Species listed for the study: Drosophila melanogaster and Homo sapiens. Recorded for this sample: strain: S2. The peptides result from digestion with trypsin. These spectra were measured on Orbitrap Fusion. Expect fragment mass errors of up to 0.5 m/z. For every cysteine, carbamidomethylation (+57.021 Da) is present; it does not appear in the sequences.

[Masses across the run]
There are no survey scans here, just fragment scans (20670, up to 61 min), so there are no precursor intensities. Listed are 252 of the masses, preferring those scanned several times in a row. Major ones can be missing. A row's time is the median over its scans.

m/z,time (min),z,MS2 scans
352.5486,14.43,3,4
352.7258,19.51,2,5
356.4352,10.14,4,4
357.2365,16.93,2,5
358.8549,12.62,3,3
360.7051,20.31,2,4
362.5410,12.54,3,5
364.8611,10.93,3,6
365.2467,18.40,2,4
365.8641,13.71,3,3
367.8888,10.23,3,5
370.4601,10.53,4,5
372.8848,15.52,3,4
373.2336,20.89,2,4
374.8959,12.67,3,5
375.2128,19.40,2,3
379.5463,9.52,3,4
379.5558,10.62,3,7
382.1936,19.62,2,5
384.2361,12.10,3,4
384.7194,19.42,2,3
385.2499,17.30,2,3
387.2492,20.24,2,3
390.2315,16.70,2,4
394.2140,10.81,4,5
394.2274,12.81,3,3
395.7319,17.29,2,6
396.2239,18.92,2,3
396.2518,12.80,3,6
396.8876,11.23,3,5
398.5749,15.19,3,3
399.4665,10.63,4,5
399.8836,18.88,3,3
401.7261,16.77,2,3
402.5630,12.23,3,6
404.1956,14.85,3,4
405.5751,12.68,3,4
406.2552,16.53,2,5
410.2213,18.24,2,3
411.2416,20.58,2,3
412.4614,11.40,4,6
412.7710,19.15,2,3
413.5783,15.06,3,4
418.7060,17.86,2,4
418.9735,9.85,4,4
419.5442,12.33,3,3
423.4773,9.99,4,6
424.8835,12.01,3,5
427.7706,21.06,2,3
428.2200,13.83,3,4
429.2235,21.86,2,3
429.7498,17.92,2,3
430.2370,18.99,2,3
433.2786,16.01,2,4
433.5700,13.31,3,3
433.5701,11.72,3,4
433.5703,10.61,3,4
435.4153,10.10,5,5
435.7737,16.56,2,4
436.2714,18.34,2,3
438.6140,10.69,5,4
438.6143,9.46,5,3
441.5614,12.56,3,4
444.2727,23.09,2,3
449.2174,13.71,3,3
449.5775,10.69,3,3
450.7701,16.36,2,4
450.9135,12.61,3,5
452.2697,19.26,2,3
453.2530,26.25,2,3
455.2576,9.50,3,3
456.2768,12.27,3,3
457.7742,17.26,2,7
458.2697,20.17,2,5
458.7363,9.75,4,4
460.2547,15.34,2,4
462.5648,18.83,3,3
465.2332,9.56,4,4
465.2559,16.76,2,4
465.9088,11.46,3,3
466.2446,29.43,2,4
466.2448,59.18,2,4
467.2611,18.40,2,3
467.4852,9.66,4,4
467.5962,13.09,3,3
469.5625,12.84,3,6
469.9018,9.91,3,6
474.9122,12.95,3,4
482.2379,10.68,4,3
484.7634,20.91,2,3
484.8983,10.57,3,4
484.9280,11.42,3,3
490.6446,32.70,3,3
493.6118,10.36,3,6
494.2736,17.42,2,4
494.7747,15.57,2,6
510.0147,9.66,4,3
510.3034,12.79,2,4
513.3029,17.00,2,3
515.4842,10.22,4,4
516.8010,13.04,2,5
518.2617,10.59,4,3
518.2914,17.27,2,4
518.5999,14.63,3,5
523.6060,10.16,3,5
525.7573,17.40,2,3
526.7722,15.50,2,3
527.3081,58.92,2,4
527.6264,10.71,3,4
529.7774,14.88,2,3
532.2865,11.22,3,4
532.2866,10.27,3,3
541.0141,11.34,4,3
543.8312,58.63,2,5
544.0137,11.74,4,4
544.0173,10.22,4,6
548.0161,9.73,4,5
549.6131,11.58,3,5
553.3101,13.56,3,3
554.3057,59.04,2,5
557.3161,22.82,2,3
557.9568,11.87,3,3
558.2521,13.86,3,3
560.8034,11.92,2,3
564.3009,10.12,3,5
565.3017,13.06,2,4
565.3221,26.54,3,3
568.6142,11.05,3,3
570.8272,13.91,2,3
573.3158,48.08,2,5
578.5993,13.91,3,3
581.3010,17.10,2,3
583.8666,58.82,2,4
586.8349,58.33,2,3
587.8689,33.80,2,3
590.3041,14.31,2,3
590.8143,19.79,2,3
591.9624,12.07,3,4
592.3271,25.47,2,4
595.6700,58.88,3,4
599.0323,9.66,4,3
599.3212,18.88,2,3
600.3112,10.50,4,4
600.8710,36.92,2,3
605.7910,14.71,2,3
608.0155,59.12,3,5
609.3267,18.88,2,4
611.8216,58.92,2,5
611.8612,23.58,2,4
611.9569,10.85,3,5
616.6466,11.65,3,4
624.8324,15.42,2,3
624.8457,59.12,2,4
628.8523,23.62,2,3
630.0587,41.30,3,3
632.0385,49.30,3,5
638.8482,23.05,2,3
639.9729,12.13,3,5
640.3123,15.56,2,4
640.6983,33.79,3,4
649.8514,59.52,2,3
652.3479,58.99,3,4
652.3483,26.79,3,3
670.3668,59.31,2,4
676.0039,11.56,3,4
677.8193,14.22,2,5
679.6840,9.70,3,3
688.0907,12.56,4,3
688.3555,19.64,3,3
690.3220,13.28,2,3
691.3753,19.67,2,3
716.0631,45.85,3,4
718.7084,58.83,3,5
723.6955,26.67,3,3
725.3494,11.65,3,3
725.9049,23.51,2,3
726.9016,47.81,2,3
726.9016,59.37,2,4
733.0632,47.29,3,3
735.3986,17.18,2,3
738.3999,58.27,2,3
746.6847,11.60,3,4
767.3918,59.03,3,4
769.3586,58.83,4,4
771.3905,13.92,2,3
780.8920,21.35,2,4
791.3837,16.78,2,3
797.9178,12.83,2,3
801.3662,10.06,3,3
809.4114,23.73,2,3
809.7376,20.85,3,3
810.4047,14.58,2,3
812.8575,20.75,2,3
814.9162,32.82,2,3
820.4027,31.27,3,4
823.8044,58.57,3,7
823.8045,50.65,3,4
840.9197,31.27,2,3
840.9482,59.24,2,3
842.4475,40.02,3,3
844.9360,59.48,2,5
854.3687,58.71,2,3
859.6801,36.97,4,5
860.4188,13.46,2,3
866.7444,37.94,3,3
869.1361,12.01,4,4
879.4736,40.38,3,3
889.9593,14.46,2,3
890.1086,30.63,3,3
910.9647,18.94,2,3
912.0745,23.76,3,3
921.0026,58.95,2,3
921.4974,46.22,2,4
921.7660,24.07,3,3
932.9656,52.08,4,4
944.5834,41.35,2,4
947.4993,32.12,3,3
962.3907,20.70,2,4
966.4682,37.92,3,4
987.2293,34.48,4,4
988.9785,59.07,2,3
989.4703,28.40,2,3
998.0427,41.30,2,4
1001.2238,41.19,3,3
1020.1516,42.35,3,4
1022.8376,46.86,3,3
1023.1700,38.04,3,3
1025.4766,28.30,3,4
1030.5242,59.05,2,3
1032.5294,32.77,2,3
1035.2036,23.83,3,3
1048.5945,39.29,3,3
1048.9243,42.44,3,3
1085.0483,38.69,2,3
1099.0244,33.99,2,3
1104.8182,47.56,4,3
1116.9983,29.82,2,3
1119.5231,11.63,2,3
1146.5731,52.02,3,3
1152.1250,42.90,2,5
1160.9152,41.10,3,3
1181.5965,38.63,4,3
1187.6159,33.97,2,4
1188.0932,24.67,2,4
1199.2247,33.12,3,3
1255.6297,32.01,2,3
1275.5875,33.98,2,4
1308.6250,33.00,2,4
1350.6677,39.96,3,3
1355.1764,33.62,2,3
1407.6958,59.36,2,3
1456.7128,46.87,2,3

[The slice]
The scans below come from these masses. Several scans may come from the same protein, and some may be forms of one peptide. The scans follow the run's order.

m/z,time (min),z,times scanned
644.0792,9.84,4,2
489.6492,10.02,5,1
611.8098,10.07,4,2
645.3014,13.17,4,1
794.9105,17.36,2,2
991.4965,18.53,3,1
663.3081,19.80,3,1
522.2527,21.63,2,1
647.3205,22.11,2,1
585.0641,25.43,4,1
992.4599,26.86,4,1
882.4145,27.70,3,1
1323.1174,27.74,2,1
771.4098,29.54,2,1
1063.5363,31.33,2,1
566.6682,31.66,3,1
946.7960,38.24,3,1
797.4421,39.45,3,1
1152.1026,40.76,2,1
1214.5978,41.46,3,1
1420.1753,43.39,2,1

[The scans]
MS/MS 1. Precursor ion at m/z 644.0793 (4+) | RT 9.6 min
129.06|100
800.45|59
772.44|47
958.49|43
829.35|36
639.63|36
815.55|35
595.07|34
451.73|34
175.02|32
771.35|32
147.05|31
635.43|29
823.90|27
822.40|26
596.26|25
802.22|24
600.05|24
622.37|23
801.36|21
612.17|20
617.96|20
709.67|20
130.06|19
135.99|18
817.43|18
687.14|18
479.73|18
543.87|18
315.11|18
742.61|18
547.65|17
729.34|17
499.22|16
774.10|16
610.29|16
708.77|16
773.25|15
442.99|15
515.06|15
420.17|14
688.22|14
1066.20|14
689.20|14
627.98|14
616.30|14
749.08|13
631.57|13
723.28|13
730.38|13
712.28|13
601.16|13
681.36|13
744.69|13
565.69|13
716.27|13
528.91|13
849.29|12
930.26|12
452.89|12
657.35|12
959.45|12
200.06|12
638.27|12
Labelled peaks: {"y1 +K": 147.05, "y3 +PA": 315.11, "y9": 958.49, "y10(2+) +K": 543.87, "y15(2+)": 822.40, "b9": 930.26, "b14(2+)": 744.69, "b20(2+)": 1066.20, "y1-H2O": 129.06, "y2-H2O": 200.06, "b13(2+) or y13(2+)": 708.77, "parent-H2O(4+)": 639.63, "y9 iso1": 959.45}
Leading candidate: KSADKEN(+0.98)GVVEEEAKPSTETKPAK
Match probability: 0.80
Not ruled out: other (confidence 0.20)

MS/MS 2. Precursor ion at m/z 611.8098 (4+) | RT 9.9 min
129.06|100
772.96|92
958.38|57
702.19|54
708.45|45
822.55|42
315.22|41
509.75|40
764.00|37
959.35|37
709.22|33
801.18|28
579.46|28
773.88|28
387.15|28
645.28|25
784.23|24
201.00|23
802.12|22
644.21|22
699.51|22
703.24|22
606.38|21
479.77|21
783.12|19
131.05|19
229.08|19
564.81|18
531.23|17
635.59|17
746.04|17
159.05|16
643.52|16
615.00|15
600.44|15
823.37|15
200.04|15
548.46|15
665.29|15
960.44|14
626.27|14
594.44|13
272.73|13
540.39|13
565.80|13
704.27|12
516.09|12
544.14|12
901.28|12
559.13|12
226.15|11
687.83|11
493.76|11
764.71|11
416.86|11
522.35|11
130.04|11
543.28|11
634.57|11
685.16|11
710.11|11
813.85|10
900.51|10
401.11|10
Labelled peaks: {"y3 +PAK": 315.22, "y5 +TK": 544.14, "y5(2+)": 272.73, "y9": 958.38, "y11(2+) +AK": 579.46, "y13(2+) +EE": 708.45, "y14(2+) +E": 772.96, "y15(2+) +V": 822.55, "b2 +SA": 159.05, "b5 +DKE": 531.23, "b6 +N": 645.28, "b7 +G": 702.19, "b8 +V": 801.18, "b8(2+)": 401.11, "y1-H2O": 129.06, "y2-H2O": 200.04, "b7-NH3": 685.16, "a2": 131.05, "b12(2+) or y12(2+)": 644.21, "y17(2+) or b9": 900.51, "b7 iso1": 703.24, "y9 iso1": 959.35}
Leading candidate: SADKENGVVEEEAKPSTETKPAK
Match probability: 0.99
Not ruled out: -

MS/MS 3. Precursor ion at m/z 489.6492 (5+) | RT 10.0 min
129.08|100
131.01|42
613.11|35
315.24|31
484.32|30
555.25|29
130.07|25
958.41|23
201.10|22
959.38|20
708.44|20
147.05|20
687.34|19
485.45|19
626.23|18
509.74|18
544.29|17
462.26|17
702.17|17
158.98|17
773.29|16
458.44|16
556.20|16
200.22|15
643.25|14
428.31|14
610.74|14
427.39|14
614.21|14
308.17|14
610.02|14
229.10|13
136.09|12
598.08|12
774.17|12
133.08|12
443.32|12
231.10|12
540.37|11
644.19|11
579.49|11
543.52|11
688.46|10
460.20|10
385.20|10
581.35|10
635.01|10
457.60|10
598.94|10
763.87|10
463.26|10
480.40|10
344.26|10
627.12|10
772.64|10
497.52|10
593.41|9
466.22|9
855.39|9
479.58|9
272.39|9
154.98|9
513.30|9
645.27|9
Same neutral mass as scan 2, at another charge and at about the same time. The peaks in common include scan 2's b2, b7, y3, y5, y9, y11(2+) and y13(2+).
Labelled peaks: {"y1 +K": 147.05, "y3 +PA": 315.24, "y4 +K": 443.32, "y5 +T": 544.29, "y9": 958.41, "y11(2+) +AK": 579.49, "y13(2+) +EE": 708.44, "b2 +SA": 158.98, "b7": 702.17, "y1-H2O": 129.08, "y2-NH3": 201.10, "a2": 131.01, "a8 or y14(2+)": 773.29}
Leading candidate: SADKENGVVEEEAKPSTETKPAK
Match probability: 0.99
Not ruled out: -

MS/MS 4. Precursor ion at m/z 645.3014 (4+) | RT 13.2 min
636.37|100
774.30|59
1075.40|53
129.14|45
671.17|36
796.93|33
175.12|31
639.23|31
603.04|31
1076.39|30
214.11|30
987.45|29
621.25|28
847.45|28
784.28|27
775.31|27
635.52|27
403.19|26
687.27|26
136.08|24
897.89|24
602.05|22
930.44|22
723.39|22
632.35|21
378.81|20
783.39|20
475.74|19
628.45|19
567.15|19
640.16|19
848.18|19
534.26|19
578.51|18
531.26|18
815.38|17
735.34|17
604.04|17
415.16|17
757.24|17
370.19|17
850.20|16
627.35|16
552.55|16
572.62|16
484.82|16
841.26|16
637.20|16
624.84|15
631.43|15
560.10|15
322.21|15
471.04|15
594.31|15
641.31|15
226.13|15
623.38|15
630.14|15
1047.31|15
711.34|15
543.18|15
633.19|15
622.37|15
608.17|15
Labelled peaks: {"y1 +R": 175.12, "y3 +ID": 403.19, "y4 +M": 534.26, "y5 +S": 621.25, "y6 +N": 735.34, "y7 +D": 850.20, "y9 +PQ": 1075.40, "y12(2+) +NQK": 723.39, "y13(2+) +M(+15.99)": 796.93, "y14(2+) +T": 847.45, "y15(2+) +T": 897.89, "b3 +NYH": 415.16, "b4 +Q": 543.18, "b5 +Q": 671.17, "b6 +L": 784.28, "immonium Y": 136.08, "y5 iso1": 622.37, "y9 iso1": 1076.39}
Leading candidate: NYHQQLTTM(+15.99)NQKPQDNSMIDR
Match probability: 0.99
Not ruled out: -

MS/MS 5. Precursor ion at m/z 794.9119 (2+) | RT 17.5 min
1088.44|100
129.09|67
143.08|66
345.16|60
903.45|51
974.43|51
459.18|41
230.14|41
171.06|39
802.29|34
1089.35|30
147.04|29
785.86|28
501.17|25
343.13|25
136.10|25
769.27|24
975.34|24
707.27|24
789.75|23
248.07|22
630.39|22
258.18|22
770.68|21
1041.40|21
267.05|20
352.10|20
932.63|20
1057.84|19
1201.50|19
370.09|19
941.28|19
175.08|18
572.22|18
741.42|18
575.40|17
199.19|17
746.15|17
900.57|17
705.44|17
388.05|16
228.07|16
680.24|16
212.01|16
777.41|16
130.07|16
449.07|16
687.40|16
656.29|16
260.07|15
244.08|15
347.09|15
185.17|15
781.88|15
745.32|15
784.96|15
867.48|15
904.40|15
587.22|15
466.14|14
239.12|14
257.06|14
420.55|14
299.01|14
Labelled peaks: {"y1 +K": 147.04, "y2 +T": 248.07, "y3 +P": 345.16, "y4 +N": 459.18, "y5 +L": 572.22, "y7 +TE": 802.29, "y8 +T": 903.45, "y9 +A": 974.43, "y10 +N": 1088.44, "y11 +L": 1201.50, "b3 +AST": 260.07, "b4 +Q": 388.05, "b5 +L": 501.17, "y1-H2O": 129.09, "b4-H2O": 370.09, "b8-H2O": 769.27, "a6": 587.22, "parent-H2O(2+)": 785.86, "y8 iso1": 904.40, "y9 iso1": 975.34, "y10 iso1": 1089.35}
Leading candidate: ASTQLNATTELNPTK
Match probability: 0.99
Not ruled out: -

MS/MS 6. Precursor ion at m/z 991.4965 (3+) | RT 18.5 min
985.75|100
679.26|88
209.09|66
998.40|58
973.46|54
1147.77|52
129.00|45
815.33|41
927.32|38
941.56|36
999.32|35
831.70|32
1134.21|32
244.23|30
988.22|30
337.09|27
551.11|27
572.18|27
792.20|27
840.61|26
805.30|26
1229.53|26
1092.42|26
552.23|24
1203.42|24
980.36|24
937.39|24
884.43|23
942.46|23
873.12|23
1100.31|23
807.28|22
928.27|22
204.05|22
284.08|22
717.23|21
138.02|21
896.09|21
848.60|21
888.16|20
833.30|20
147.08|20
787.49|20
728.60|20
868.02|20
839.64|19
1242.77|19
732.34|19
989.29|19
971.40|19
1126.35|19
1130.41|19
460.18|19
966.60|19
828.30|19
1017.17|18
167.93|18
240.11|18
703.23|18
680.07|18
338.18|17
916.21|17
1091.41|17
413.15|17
Labelled peaks: {"y1 +K": 147.08, "y10": 998.40, "y14(2+)": 728.60, "y16(2+) +AE": 828.30, "y18(2+) +PE": 941.56, "y22(2+)": 1147.77, "b2 +HA": 209.09, "b4 +GA": 337.09, "b6 +TL": 551.11, "b7 +Q": 679.26, "b11": 1091.41, "b17(2+)": 873.12, "b18(2+) +E": 937.39, "b19(2+) +T": 988.22, "b22(2+) +PST": 1130.41, "y1-H2O": 129.00, "y10-H2O": 980.36, "parent-H2O(3+)": 985.75, "b7 iso1": 680.07, "y10 iso1": 999.32}
Leading candidate: HAGATLQPEGEPEAEKVETPSTGPAVIEK
Match probability: 0.90
Not ruled out: -

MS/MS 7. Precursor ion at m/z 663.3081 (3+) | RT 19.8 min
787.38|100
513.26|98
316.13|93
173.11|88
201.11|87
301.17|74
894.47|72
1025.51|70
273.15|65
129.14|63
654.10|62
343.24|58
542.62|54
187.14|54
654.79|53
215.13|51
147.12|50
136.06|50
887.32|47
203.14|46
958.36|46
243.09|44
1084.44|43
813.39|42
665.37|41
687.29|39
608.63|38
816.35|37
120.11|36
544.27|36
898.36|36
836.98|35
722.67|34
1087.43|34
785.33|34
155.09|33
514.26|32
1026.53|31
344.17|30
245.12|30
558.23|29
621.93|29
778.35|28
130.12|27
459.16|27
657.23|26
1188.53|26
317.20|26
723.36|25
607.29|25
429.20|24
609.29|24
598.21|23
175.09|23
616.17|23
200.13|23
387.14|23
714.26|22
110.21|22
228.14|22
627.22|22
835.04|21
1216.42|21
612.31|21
Labelled peaks: {"y1 +R": 175.09, "y3 +PA": 343.24, "y6 +ESK": 687.29, "y7 +E": 816.35, "y8 +A": 887.32, "y10 +EA": 1087.43, "y11(2+) +E": 608.63, "y12(2+) +I": 665.37, "y13(2+) +D": 722.67, "y14(2+) +E": 787.38, "y15(2+) +V": 836.98, "y16(2+) +D": 894.47, "b2 +AE": 201.11, "b3 +D": 316.13, "y2-H2O": 228.14, "y14-H2O(2+)": 778.35, "a2": 173.11, "a4 or b7(2+)": 387.14, "b5 or y10(2+)": 544.27}
Leading candidate: AEDVEDIEEAAEESKPAR
Match probability: 0.99
Not ruled out: -

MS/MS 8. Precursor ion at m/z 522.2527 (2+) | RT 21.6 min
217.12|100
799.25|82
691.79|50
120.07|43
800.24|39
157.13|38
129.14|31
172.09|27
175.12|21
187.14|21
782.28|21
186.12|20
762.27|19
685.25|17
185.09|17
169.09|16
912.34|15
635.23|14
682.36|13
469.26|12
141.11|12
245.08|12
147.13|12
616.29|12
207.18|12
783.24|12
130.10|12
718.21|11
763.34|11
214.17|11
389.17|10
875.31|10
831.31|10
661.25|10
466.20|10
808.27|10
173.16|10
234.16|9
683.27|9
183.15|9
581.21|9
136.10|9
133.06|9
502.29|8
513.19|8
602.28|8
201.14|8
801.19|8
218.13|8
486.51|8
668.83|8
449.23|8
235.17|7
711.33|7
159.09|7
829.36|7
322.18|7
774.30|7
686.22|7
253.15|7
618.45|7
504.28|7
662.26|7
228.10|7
Labelled peaks: {"y1 +R": 175.12, "y2 +F": 322.18, "y3 +F": 469.26, "y5 +SE": 685.25, "y6 +N": 799.25, "y7 +I": 912.34, "b2 +MI": 245.08, "y1-H2O": 157.13, "y4-NH3": 581.21, "y6-NH3": 782.28, "b2-NH3": 228.10, "a2": 217.12, "parent-H2O(2+)": 513.19, "immonium F": 120.07, "y5 iso1": 686.22, "y6-NH3 iso1": 783.24, "y6 iso1": 800.24}
Leading candidate: MINSEFFR
Match probability: 0.99
Not ruled out: -

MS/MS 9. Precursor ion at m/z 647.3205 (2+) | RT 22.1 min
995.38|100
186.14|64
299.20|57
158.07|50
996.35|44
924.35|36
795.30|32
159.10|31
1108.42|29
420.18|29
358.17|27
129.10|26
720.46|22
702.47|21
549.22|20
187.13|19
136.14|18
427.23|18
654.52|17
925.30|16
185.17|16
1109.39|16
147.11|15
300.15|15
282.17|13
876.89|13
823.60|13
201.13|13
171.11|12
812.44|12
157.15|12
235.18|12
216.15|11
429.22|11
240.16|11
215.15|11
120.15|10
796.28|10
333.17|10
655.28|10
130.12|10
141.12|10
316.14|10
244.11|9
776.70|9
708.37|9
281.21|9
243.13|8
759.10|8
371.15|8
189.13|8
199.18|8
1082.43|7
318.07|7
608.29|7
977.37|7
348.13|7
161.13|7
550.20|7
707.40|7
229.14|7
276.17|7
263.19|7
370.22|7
Labelled peaks: {"y1 +K": 147.11, "y2 +E": 276.17, "y3 +G": 333.17, "y4 +S": 420.18, "y5 +E": 549.22, "y7 +FV": 795.30, "y8 +E": 924.35, "y9 +A": 995.38, "y10 +I": 1108.42, "b2 +NA": 186.14, "b3 +I": 299.20, "b4 +A": 370.22, "y1-H2O": 129.10, "y9-H2O": 977.37, "b3-H2O": 281.21, "b3-NH3": 282.17, "a2": 158.07, "immonium F": 120.15, "y5 iso1": 550.20, "y7 iso1": 796.28, "y8 iso1": 925.30, "y9 iso1": 996.35, "y10 iso1": 1109.39}
Leading candidate: NAIAEFVESGEK
Match probability: 0.99
Not ruled out: -

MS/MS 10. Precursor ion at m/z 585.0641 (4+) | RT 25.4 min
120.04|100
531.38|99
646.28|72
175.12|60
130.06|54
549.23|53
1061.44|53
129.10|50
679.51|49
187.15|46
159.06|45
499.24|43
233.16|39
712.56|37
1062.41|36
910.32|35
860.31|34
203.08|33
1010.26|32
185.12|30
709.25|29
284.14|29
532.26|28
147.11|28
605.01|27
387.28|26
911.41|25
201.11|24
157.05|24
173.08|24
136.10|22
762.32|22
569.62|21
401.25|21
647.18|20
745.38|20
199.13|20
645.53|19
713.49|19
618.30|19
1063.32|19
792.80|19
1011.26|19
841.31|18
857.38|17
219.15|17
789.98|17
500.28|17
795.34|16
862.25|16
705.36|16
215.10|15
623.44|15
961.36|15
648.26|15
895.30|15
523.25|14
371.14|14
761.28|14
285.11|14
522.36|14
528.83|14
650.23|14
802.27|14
Labelled peaks: {"y1 +K": 147.11, "y5": 650.23, "y9": 1061.44, "y9(2+)": 531.38, "y11(2+) +AL": 623.44, "y14(2+) +DAF": 789.98, "y18(3+)": 679.51, "y19(3+) +V": 712.56, "b2 +TT": 203.08, "y1-H2O": 129.10, "b2-H2O": 185.12, "b3-H2O": 284.14, "b8-NH3": 857.38, "a2": 175.12, "immonium F": 120.04, "y9 iso1": 1062.41}
Leading candidate: TTVTLDKDAFALPADKEFNLK
Match probability: 0.99
Not ruled out: -

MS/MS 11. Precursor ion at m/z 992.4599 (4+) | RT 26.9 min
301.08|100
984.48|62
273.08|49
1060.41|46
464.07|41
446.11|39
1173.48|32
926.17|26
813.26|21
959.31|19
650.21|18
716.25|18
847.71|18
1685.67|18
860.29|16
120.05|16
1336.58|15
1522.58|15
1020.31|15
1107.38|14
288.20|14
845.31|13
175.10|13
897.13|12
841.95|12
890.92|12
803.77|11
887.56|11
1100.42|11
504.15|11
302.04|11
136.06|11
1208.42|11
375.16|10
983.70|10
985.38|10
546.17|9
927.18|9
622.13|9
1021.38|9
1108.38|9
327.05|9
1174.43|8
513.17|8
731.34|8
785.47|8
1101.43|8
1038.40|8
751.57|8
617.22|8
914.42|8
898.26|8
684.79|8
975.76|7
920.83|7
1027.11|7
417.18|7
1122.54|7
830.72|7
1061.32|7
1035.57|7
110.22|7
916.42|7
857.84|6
Labelled peaks: {"y1 +R": 175.10, "y2 +I": 288.20, "y3 +S": 375.16, "y4 +E": 504.15, "y5 +L": 617.22, "y6 +N": 731.34, "y7 +E": 860.29, "y8 +C": 1020.31, "y9 +S": 1107.38, "y10 +T": 1208.42, "b9": 1038.40, "b18(2+)": 1035.57, "b22(3+)": 847.71, "y13-H2O": 1522.58, "b3-H2O": 327.05, "immonium F": 120.05, "y9 iso1": 1108.38}
Leading candidate: ETNQLESVHHPFTLPHSDDLENFATSCENLESIR
Match probability: 0.90
Not ruled out: -

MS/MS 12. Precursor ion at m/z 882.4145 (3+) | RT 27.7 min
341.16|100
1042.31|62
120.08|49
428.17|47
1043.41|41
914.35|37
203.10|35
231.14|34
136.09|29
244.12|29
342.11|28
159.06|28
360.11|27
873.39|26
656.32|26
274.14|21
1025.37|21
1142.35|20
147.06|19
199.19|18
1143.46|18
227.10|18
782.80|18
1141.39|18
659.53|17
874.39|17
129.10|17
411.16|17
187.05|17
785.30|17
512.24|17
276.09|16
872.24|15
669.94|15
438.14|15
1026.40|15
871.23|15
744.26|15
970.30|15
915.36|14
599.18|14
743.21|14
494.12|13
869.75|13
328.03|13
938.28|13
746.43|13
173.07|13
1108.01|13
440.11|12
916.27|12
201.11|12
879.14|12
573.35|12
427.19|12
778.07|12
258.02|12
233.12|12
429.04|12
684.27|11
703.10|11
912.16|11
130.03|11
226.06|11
Labelled peaks: {"y1 +K": 147.06, "y2 +P": 244.12, "y3 +P": 341.16, "y4 +S": 428.17, "y6 +VE": 656.32, "y7 +E": 785.30, "y8 +E": 914.35, "y9 +Q": 1042.31, "y10 +V": 1141.39, "b2 +MV": 231.14, "b3 +E": 360.11, "y2-H2O": 226.06, "y2-NH3": 227.10, "y4-NH3": 411.16, "a2": 203.10, "immonium F": 120.08, "y4 iso1": 429.04, "y8 iso1": 915.36, "y9 iso1": 1043.41}
Leading candidate: MVEPSPETVGDFQSVQEEVESPPK
Match probability: 0.99
Not ruled out: -

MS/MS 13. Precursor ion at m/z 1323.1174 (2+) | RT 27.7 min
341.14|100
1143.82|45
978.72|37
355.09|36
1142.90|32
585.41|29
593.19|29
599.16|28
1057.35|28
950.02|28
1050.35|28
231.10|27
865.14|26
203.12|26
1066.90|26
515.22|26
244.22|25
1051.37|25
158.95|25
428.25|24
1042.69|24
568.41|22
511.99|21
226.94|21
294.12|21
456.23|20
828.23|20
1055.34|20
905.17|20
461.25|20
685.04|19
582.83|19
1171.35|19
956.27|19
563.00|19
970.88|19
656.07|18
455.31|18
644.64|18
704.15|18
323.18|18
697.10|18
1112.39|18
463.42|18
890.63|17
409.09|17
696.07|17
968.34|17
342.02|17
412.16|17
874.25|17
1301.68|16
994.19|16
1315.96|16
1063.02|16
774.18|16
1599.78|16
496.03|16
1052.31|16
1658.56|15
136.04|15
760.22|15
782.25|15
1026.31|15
The same neutral mass as scan 12, at another charge and at about the same time. Shared peaks include scan 12's b2, y2, y3 and y4.
Labelled peaks: {"y2 +PK": 244.22, "y3 +P": 341.14, "y4 +S": 428.25, "y21(2+)": 1143.82, "b2 +MV": 231.10, "y3-H2O": 323.18, "a2": 203.12, "y9 or y19-H2O(2+)": 1042.69}
Leading candidate: MVEPSPETVGDFQSVQEEVESPPK
Match probability: 0.90
Not ruled out: -

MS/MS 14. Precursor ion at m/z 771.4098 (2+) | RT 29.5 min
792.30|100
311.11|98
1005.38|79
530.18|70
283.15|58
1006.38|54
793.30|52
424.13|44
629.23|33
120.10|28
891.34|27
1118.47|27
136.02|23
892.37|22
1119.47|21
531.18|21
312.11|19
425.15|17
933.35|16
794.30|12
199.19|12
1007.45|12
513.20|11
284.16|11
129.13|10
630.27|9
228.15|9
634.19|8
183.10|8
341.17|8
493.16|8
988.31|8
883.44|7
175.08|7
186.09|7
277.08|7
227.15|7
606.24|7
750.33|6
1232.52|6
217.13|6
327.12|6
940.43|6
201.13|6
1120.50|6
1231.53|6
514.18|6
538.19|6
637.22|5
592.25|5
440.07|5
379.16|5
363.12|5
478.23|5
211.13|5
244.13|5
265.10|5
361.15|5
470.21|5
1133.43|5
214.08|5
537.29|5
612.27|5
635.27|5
Labelled peaks: {"y1 +R": 175.08, "y5": 530.18, "y6 +V": 629.23, "y7 +Y": 792.30, "y8 +V": 891.34, "y9 +N": 1005.38, "y10 +I": 1118.47, "y11 +L": 1231.53, "b2 +FY": 311.11, "b3 +L": 424.13, "b4 +I": 537.29, "b6 +NV": 750.33, "y2-H2O": 214.08, "y5-NH3": 513.20, "y6-NH3": 612.27, "y9-NH3": 988.31, "b5-NH3": 634.19, "a2": 283.15, "immonium Y": 136.02, "b3 iso1": 425.15, "y5 iso1": 531.18, "y6 iso1": 630.27, "y7 iso1": 793.30, "y9 iso1": 1006.38, "y10 iso1": 1119.47}
Leading candidate: FYLINVYVPNSGR
Match probability: 0.99
Not ruled out: -

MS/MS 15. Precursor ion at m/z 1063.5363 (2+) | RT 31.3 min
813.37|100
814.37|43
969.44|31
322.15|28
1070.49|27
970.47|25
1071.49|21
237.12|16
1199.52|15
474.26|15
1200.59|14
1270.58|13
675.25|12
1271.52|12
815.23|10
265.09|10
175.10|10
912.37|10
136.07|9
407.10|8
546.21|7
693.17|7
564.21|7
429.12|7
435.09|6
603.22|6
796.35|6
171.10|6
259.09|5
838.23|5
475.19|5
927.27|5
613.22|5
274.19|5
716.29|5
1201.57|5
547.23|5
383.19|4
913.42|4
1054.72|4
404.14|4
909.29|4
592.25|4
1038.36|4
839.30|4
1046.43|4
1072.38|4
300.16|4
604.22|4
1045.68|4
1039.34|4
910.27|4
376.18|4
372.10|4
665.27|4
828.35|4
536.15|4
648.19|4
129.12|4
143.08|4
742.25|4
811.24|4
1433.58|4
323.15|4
Labelled peaks: {"y1 +R": 175.10, "y2 +V": 274.19, "y4 +SI": 474.26, "y5 +E": 603.22, "y6 +I": 716.29, "y7 +P": 813.37, "y8 +V": 912.37, "y9 +G": 969.44, "y10 +T": 1070.49, "y11 +E": 1199.52, "y12 +A": 1270.58, "y13 +Y": 1433.58, "b2 +TY": 265.09, "b3 +G": 322.15, "b4 +L": 435.09, "b5 +E": 564.21, "b6 +E": 693.17, "b8 +YA": 927.27, "y7-NH3": 796.35, "b5-H2O": 546.21, "b6-H2O": 675.25, "b7-H2O": 838.23, "b8-H2O": 909.29, "b9-H2O": 1038.36, "a2": 237.12, "a4": 407.10, "a5": 536.15, "a6": 665.27, "a7": 828.35, "immonium Y": 136.07, "y4 iso1": 475.19, "y7 iso1": 814.37, "y8 iso1": 913.42, "y10 iso1": 1071.49, "y11 iso1": 1200.59, "y12 iso1": 1271.52}
Leading candidate: TYGLEEYAETGVPIESIVR
Match probability: 0.99
Not ruled out: -

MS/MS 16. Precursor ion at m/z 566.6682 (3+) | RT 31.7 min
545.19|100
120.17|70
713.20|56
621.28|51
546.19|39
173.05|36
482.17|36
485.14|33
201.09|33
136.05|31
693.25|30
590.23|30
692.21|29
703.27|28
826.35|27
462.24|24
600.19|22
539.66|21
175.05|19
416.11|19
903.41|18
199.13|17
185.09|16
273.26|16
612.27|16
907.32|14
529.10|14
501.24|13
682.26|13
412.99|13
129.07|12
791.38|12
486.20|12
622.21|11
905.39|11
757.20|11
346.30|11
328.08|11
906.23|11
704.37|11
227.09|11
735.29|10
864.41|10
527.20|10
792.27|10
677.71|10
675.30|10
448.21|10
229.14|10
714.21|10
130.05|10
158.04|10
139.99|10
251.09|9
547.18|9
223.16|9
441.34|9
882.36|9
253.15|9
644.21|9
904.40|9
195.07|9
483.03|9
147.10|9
Labelled peaks: {"y1 +R": 175.05, "y4 +SLS": 462.24, "y5 +Q": 590.23, "y6 +I": 703.27, "y8 +SI": 903.41, "b6": 682.26, "b8 +LS": 882.36, "y1-NH3": 158.04, "b8-H2O": 864.41, "y6 iso1": 704.37, "y8 iso1": 904.40}
Leading candidate: NKQPTLLSIIQSLSR
Match probability: 0.90
Not ruled out: -

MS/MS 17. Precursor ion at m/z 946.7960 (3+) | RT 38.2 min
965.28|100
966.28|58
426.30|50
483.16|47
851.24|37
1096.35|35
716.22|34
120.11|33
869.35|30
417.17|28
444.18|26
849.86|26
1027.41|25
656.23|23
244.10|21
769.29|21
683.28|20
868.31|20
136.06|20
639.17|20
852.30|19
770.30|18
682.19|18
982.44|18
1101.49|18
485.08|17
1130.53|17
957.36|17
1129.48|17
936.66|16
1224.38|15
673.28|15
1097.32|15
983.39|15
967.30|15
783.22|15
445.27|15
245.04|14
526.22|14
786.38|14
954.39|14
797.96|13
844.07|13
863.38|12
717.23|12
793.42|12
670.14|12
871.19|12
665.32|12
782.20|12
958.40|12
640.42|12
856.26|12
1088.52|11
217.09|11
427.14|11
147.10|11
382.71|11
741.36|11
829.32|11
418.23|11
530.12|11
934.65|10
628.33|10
Labelled peaks: {"y5": 682.19, "y7 +AD": 868.31, "y8 +P": 965.28, "y8(2+)": 483.16, "y9 +M": 1096.35, "y10 +Q": 1224.38, "y18(2+)": 1027.41, "b5": 526.22, "b6 +F": 673.28, "b7 +I": 786.38, "y7-NH3": 851.24, "b6-NH3": 656.23, "b7-NH3": 769.29, "immonium F": 120.11, "immonium Y": 136.06, "y7-NH3 iso1": 852.30, "y8 iso1": 966.28, "y9 iso1": 1097.32}
Leading candidate: LLNNAFIPFGDIADIQMPADYESQR
Match probability: 0.90
Not ruled out: -

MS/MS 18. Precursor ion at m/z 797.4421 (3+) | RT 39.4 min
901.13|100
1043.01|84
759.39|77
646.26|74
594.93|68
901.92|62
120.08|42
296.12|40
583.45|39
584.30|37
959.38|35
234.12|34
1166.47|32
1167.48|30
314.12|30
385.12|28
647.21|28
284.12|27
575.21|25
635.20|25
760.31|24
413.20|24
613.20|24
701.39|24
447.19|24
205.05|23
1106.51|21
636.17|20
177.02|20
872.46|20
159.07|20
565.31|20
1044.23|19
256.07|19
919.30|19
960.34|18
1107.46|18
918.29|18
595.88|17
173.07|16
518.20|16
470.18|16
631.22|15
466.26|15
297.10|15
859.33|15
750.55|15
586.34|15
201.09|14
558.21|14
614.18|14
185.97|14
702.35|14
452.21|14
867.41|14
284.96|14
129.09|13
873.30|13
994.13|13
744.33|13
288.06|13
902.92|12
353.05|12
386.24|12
Labelled peaks: {"y2 +SK": 234.12, "y4 +NV": 447.19, "y5 +Q": 575.21, "y5(2+)": 288.06, "y6 +A": 646.26, "y7 +L": 759.39, "y8 +I": 872.46, "y9 +S": 959.38, "y10 +F": 1106.51, "b2 +VT": 201.09, "b3 +I": 314.12, "b4 +V": 413.20, "b5 +G": 470.18, "b6 +I": 583.45, "b9 +GQV": 867.41, "y5-NH3": 558.21, "b3-H2O": 296.12, "b5-H2O": 452.21, "b6-H2O": 565.31, "a2": 173.07, "immonium F": 120.08, "y6 iso1": 647.21, "y7 iso1": 760.31, "y8 iso1": 873.30, "y9 iso1": 960.34, "y10 iso1": 1107.46}
Leading candidate: VTIVGIGQVGMASAFSILAQNVSK
Match probability: 0.99
Not ruled out: -

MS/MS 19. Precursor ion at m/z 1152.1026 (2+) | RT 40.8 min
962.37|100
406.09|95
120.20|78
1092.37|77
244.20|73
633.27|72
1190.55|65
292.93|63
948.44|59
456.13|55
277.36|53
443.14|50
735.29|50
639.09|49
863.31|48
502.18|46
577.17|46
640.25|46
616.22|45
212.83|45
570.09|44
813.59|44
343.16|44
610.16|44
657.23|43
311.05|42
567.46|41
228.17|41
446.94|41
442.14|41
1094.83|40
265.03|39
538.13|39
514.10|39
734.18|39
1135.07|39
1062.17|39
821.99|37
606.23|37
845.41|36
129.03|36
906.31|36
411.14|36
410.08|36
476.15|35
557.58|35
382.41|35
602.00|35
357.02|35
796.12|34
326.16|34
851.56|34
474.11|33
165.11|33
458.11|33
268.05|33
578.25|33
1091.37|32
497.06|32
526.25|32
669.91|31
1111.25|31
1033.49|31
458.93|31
Labelled peaks: {"y6": 734.18, "y7 +E": 863.31, "y8 +V": 962.37, "y9 +E": 1091.37, "y10 +V": 1190.55, "b2 +EY": 292.93, "b3 +L": 406.09, "a2": 265.03, "b5-NH3 or y5-NH3": 616.22, "y5 or b5": 633.27}
Leading candidate: EYLINYLGFVEVETPTLFR
Match probability: 0.99
Not ruled out: -

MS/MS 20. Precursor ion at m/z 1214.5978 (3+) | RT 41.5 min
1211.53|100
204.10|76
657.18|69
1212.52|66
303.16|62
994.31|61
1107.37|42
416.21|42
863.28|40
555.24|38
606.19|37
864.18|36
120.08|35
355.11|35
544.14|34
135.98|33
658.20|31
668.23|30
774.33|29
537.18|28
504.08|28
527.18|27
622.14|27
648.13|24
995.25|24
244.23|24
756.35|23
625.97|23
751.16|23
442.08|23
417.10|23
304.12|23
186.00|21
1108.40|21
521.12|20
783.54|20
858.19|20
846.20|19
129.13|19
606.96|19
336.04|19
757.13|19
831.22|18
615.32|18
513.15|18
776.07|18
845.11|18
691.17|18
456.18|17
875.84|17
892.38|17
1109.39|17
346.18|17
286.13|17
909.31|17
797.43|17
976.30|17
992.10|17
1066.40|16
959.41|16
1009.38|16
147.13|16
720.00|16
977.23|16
Labelled peaks: {"y1 +K": 147.13, "y2 +G": 204.10, "y3 +V": 303.16, "y4 +I": 416.21, "y5 +Q": 544.14, "y6 +I": 657.18, "y7 +V": 756.35, "y11": 1211.53, "y11(2+)": 606.19, "b3 +DGY": 336.04, "b5 +GQ": 521.12, "b6 +T": 622.14, "b8 +QL": 863.28, "b9 +M": 994.31, "b10 +I": 1107.37, "b18(2+)": 992.10, "y2-H2O": 186.00, "y3-NH3": 286.13, "y5-NH3": 527.18, "b5-NH3": 504.08, "b8-NH3": 846.20, "b9-H2O": 976.30, "immonium F": 120.08, "immonium Y": 135.98, "y6 iso1": 658.20, "b9 iso1": 995.25, "b10 iso1": 1108.40, "y11 iso1": 1212.52}
Leading candidate: DGYGQTQLMIEDQSLSDTFLSTPEQTVIQIVGK
Match probability: 0.90
Not ruled out: -

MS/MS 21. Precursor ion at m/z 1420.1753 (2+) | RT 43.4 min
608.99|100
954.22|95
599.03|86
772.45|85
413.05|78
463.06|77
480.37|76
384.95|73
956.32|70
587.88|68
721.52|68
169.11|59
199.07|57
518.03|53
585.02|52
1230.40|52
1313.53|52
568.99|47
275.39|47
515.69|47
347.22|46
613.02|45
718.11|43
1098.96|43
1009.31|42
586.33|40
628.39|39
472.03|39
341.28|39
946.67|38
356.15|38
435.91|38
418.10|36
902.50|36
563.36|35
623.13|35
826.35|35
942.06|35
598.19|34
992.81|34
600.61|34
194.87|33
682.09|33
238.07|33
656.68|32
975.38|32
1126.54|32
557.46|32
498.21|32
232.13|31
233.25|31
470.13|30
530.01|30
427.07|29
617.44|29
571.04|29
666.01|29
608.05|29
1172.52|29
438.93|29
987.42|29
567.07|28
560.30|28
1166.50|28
Labelled peaks: none
Leading candidate: unidentified

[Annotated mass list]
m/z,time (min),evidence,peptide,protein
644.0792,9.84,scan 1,KSADKEN(+0.98)GVVEEEAKPSTETKPAK (uncertain),"Rrp1, if the peptide is right"
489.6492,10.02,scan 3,SADKENGVVEEEAKPSTETKPAK,Rrp1
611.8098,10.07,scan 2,SADKENGVVEEEAKPSTETKPAK,Rrp1
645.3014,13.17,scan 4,NYHQQLTTM(+15.99)NQKPQDNSMIDR,Cdk9
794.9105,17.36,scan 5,ASTQLNATTELNPTK,RE23651p (Q8MZ12)
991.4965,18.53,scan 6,HAGATLQPEGEPEAEKVETPSTGPAVIEK,cyp33
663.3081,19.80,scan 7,AEDVEDIEEAAEESKPAR,Rrp1
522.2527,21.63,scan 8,MINSEFFR,LD02427p (Q8MRD8)
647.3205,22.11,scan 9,NAIAEFVESGEK,LD02427p (Q8MRD8)
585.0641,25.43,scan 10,TTVTLDKDAFALPADKEFNLK,Rrp1
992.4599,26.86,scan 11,ETNQLESVHHPFTLPHSDDLENFATSCENLESIR,AspRS-m
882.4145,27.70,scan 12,MVEPSPETVGDFQSVQEEVESPPK,Rrp1
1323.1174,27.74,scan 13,MVEPSPETVGDFQSVQEEVESPPK,Rrp1
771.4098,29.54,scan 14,FYLINVYVPNSGR,Rrp1
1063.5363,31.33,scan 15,TYGLEEYAETGVPIESIVR,AspRS-m
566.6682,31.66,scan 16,NKQPTLLSIIQSLSR,skd
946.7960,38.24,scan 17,LLNNAFIPFGDIADIQMPADYESQR,cyp33
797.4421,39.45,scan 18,VTIVGIGQVGMASAFSILAQNVSK,Ldh
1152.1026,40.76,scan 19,EYLINYLGFVEVETPTLFR,AspRS-m
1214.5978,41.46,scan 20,DGYGQTQLMIEDQSLSDTFLSTPEQTVIQIVGK,AspRS-m
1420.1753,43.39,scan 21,unlabelled,-

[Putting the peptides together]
- Scans 2, 3, 7, 10, 12, 13 and 14: 5 peptides of Recombination repair protein 1 (Rrp1, P27864). These scans cover residues 254-277, 327-349, 358-375, 408-428 and 527-539 of its 679 residues. Scan 1 may belong here too.
- Scans 6 and 17: 2 peptides of Peptidyl-prolyl cis-trans isomerase E (cyp33, Q9V3G3). These scans cover residues 21-45 and 105-133 of its 300 residues.
- Scans 8 and 9: 2 peptides of LD02427p (CG5727, Q8MRD8). These scans cover residues 94-105 and 150-157 of its 184 residues.
- Scans 11, 15, 19 and 20: 4 peptides of Aspartyl-tRNA synthetase, mitochondrial, isoform D (AspRS-m, M9PDL2). These scans cover residues 326-358, 510-528, 611-629 and 898-931 of its 1139 residues.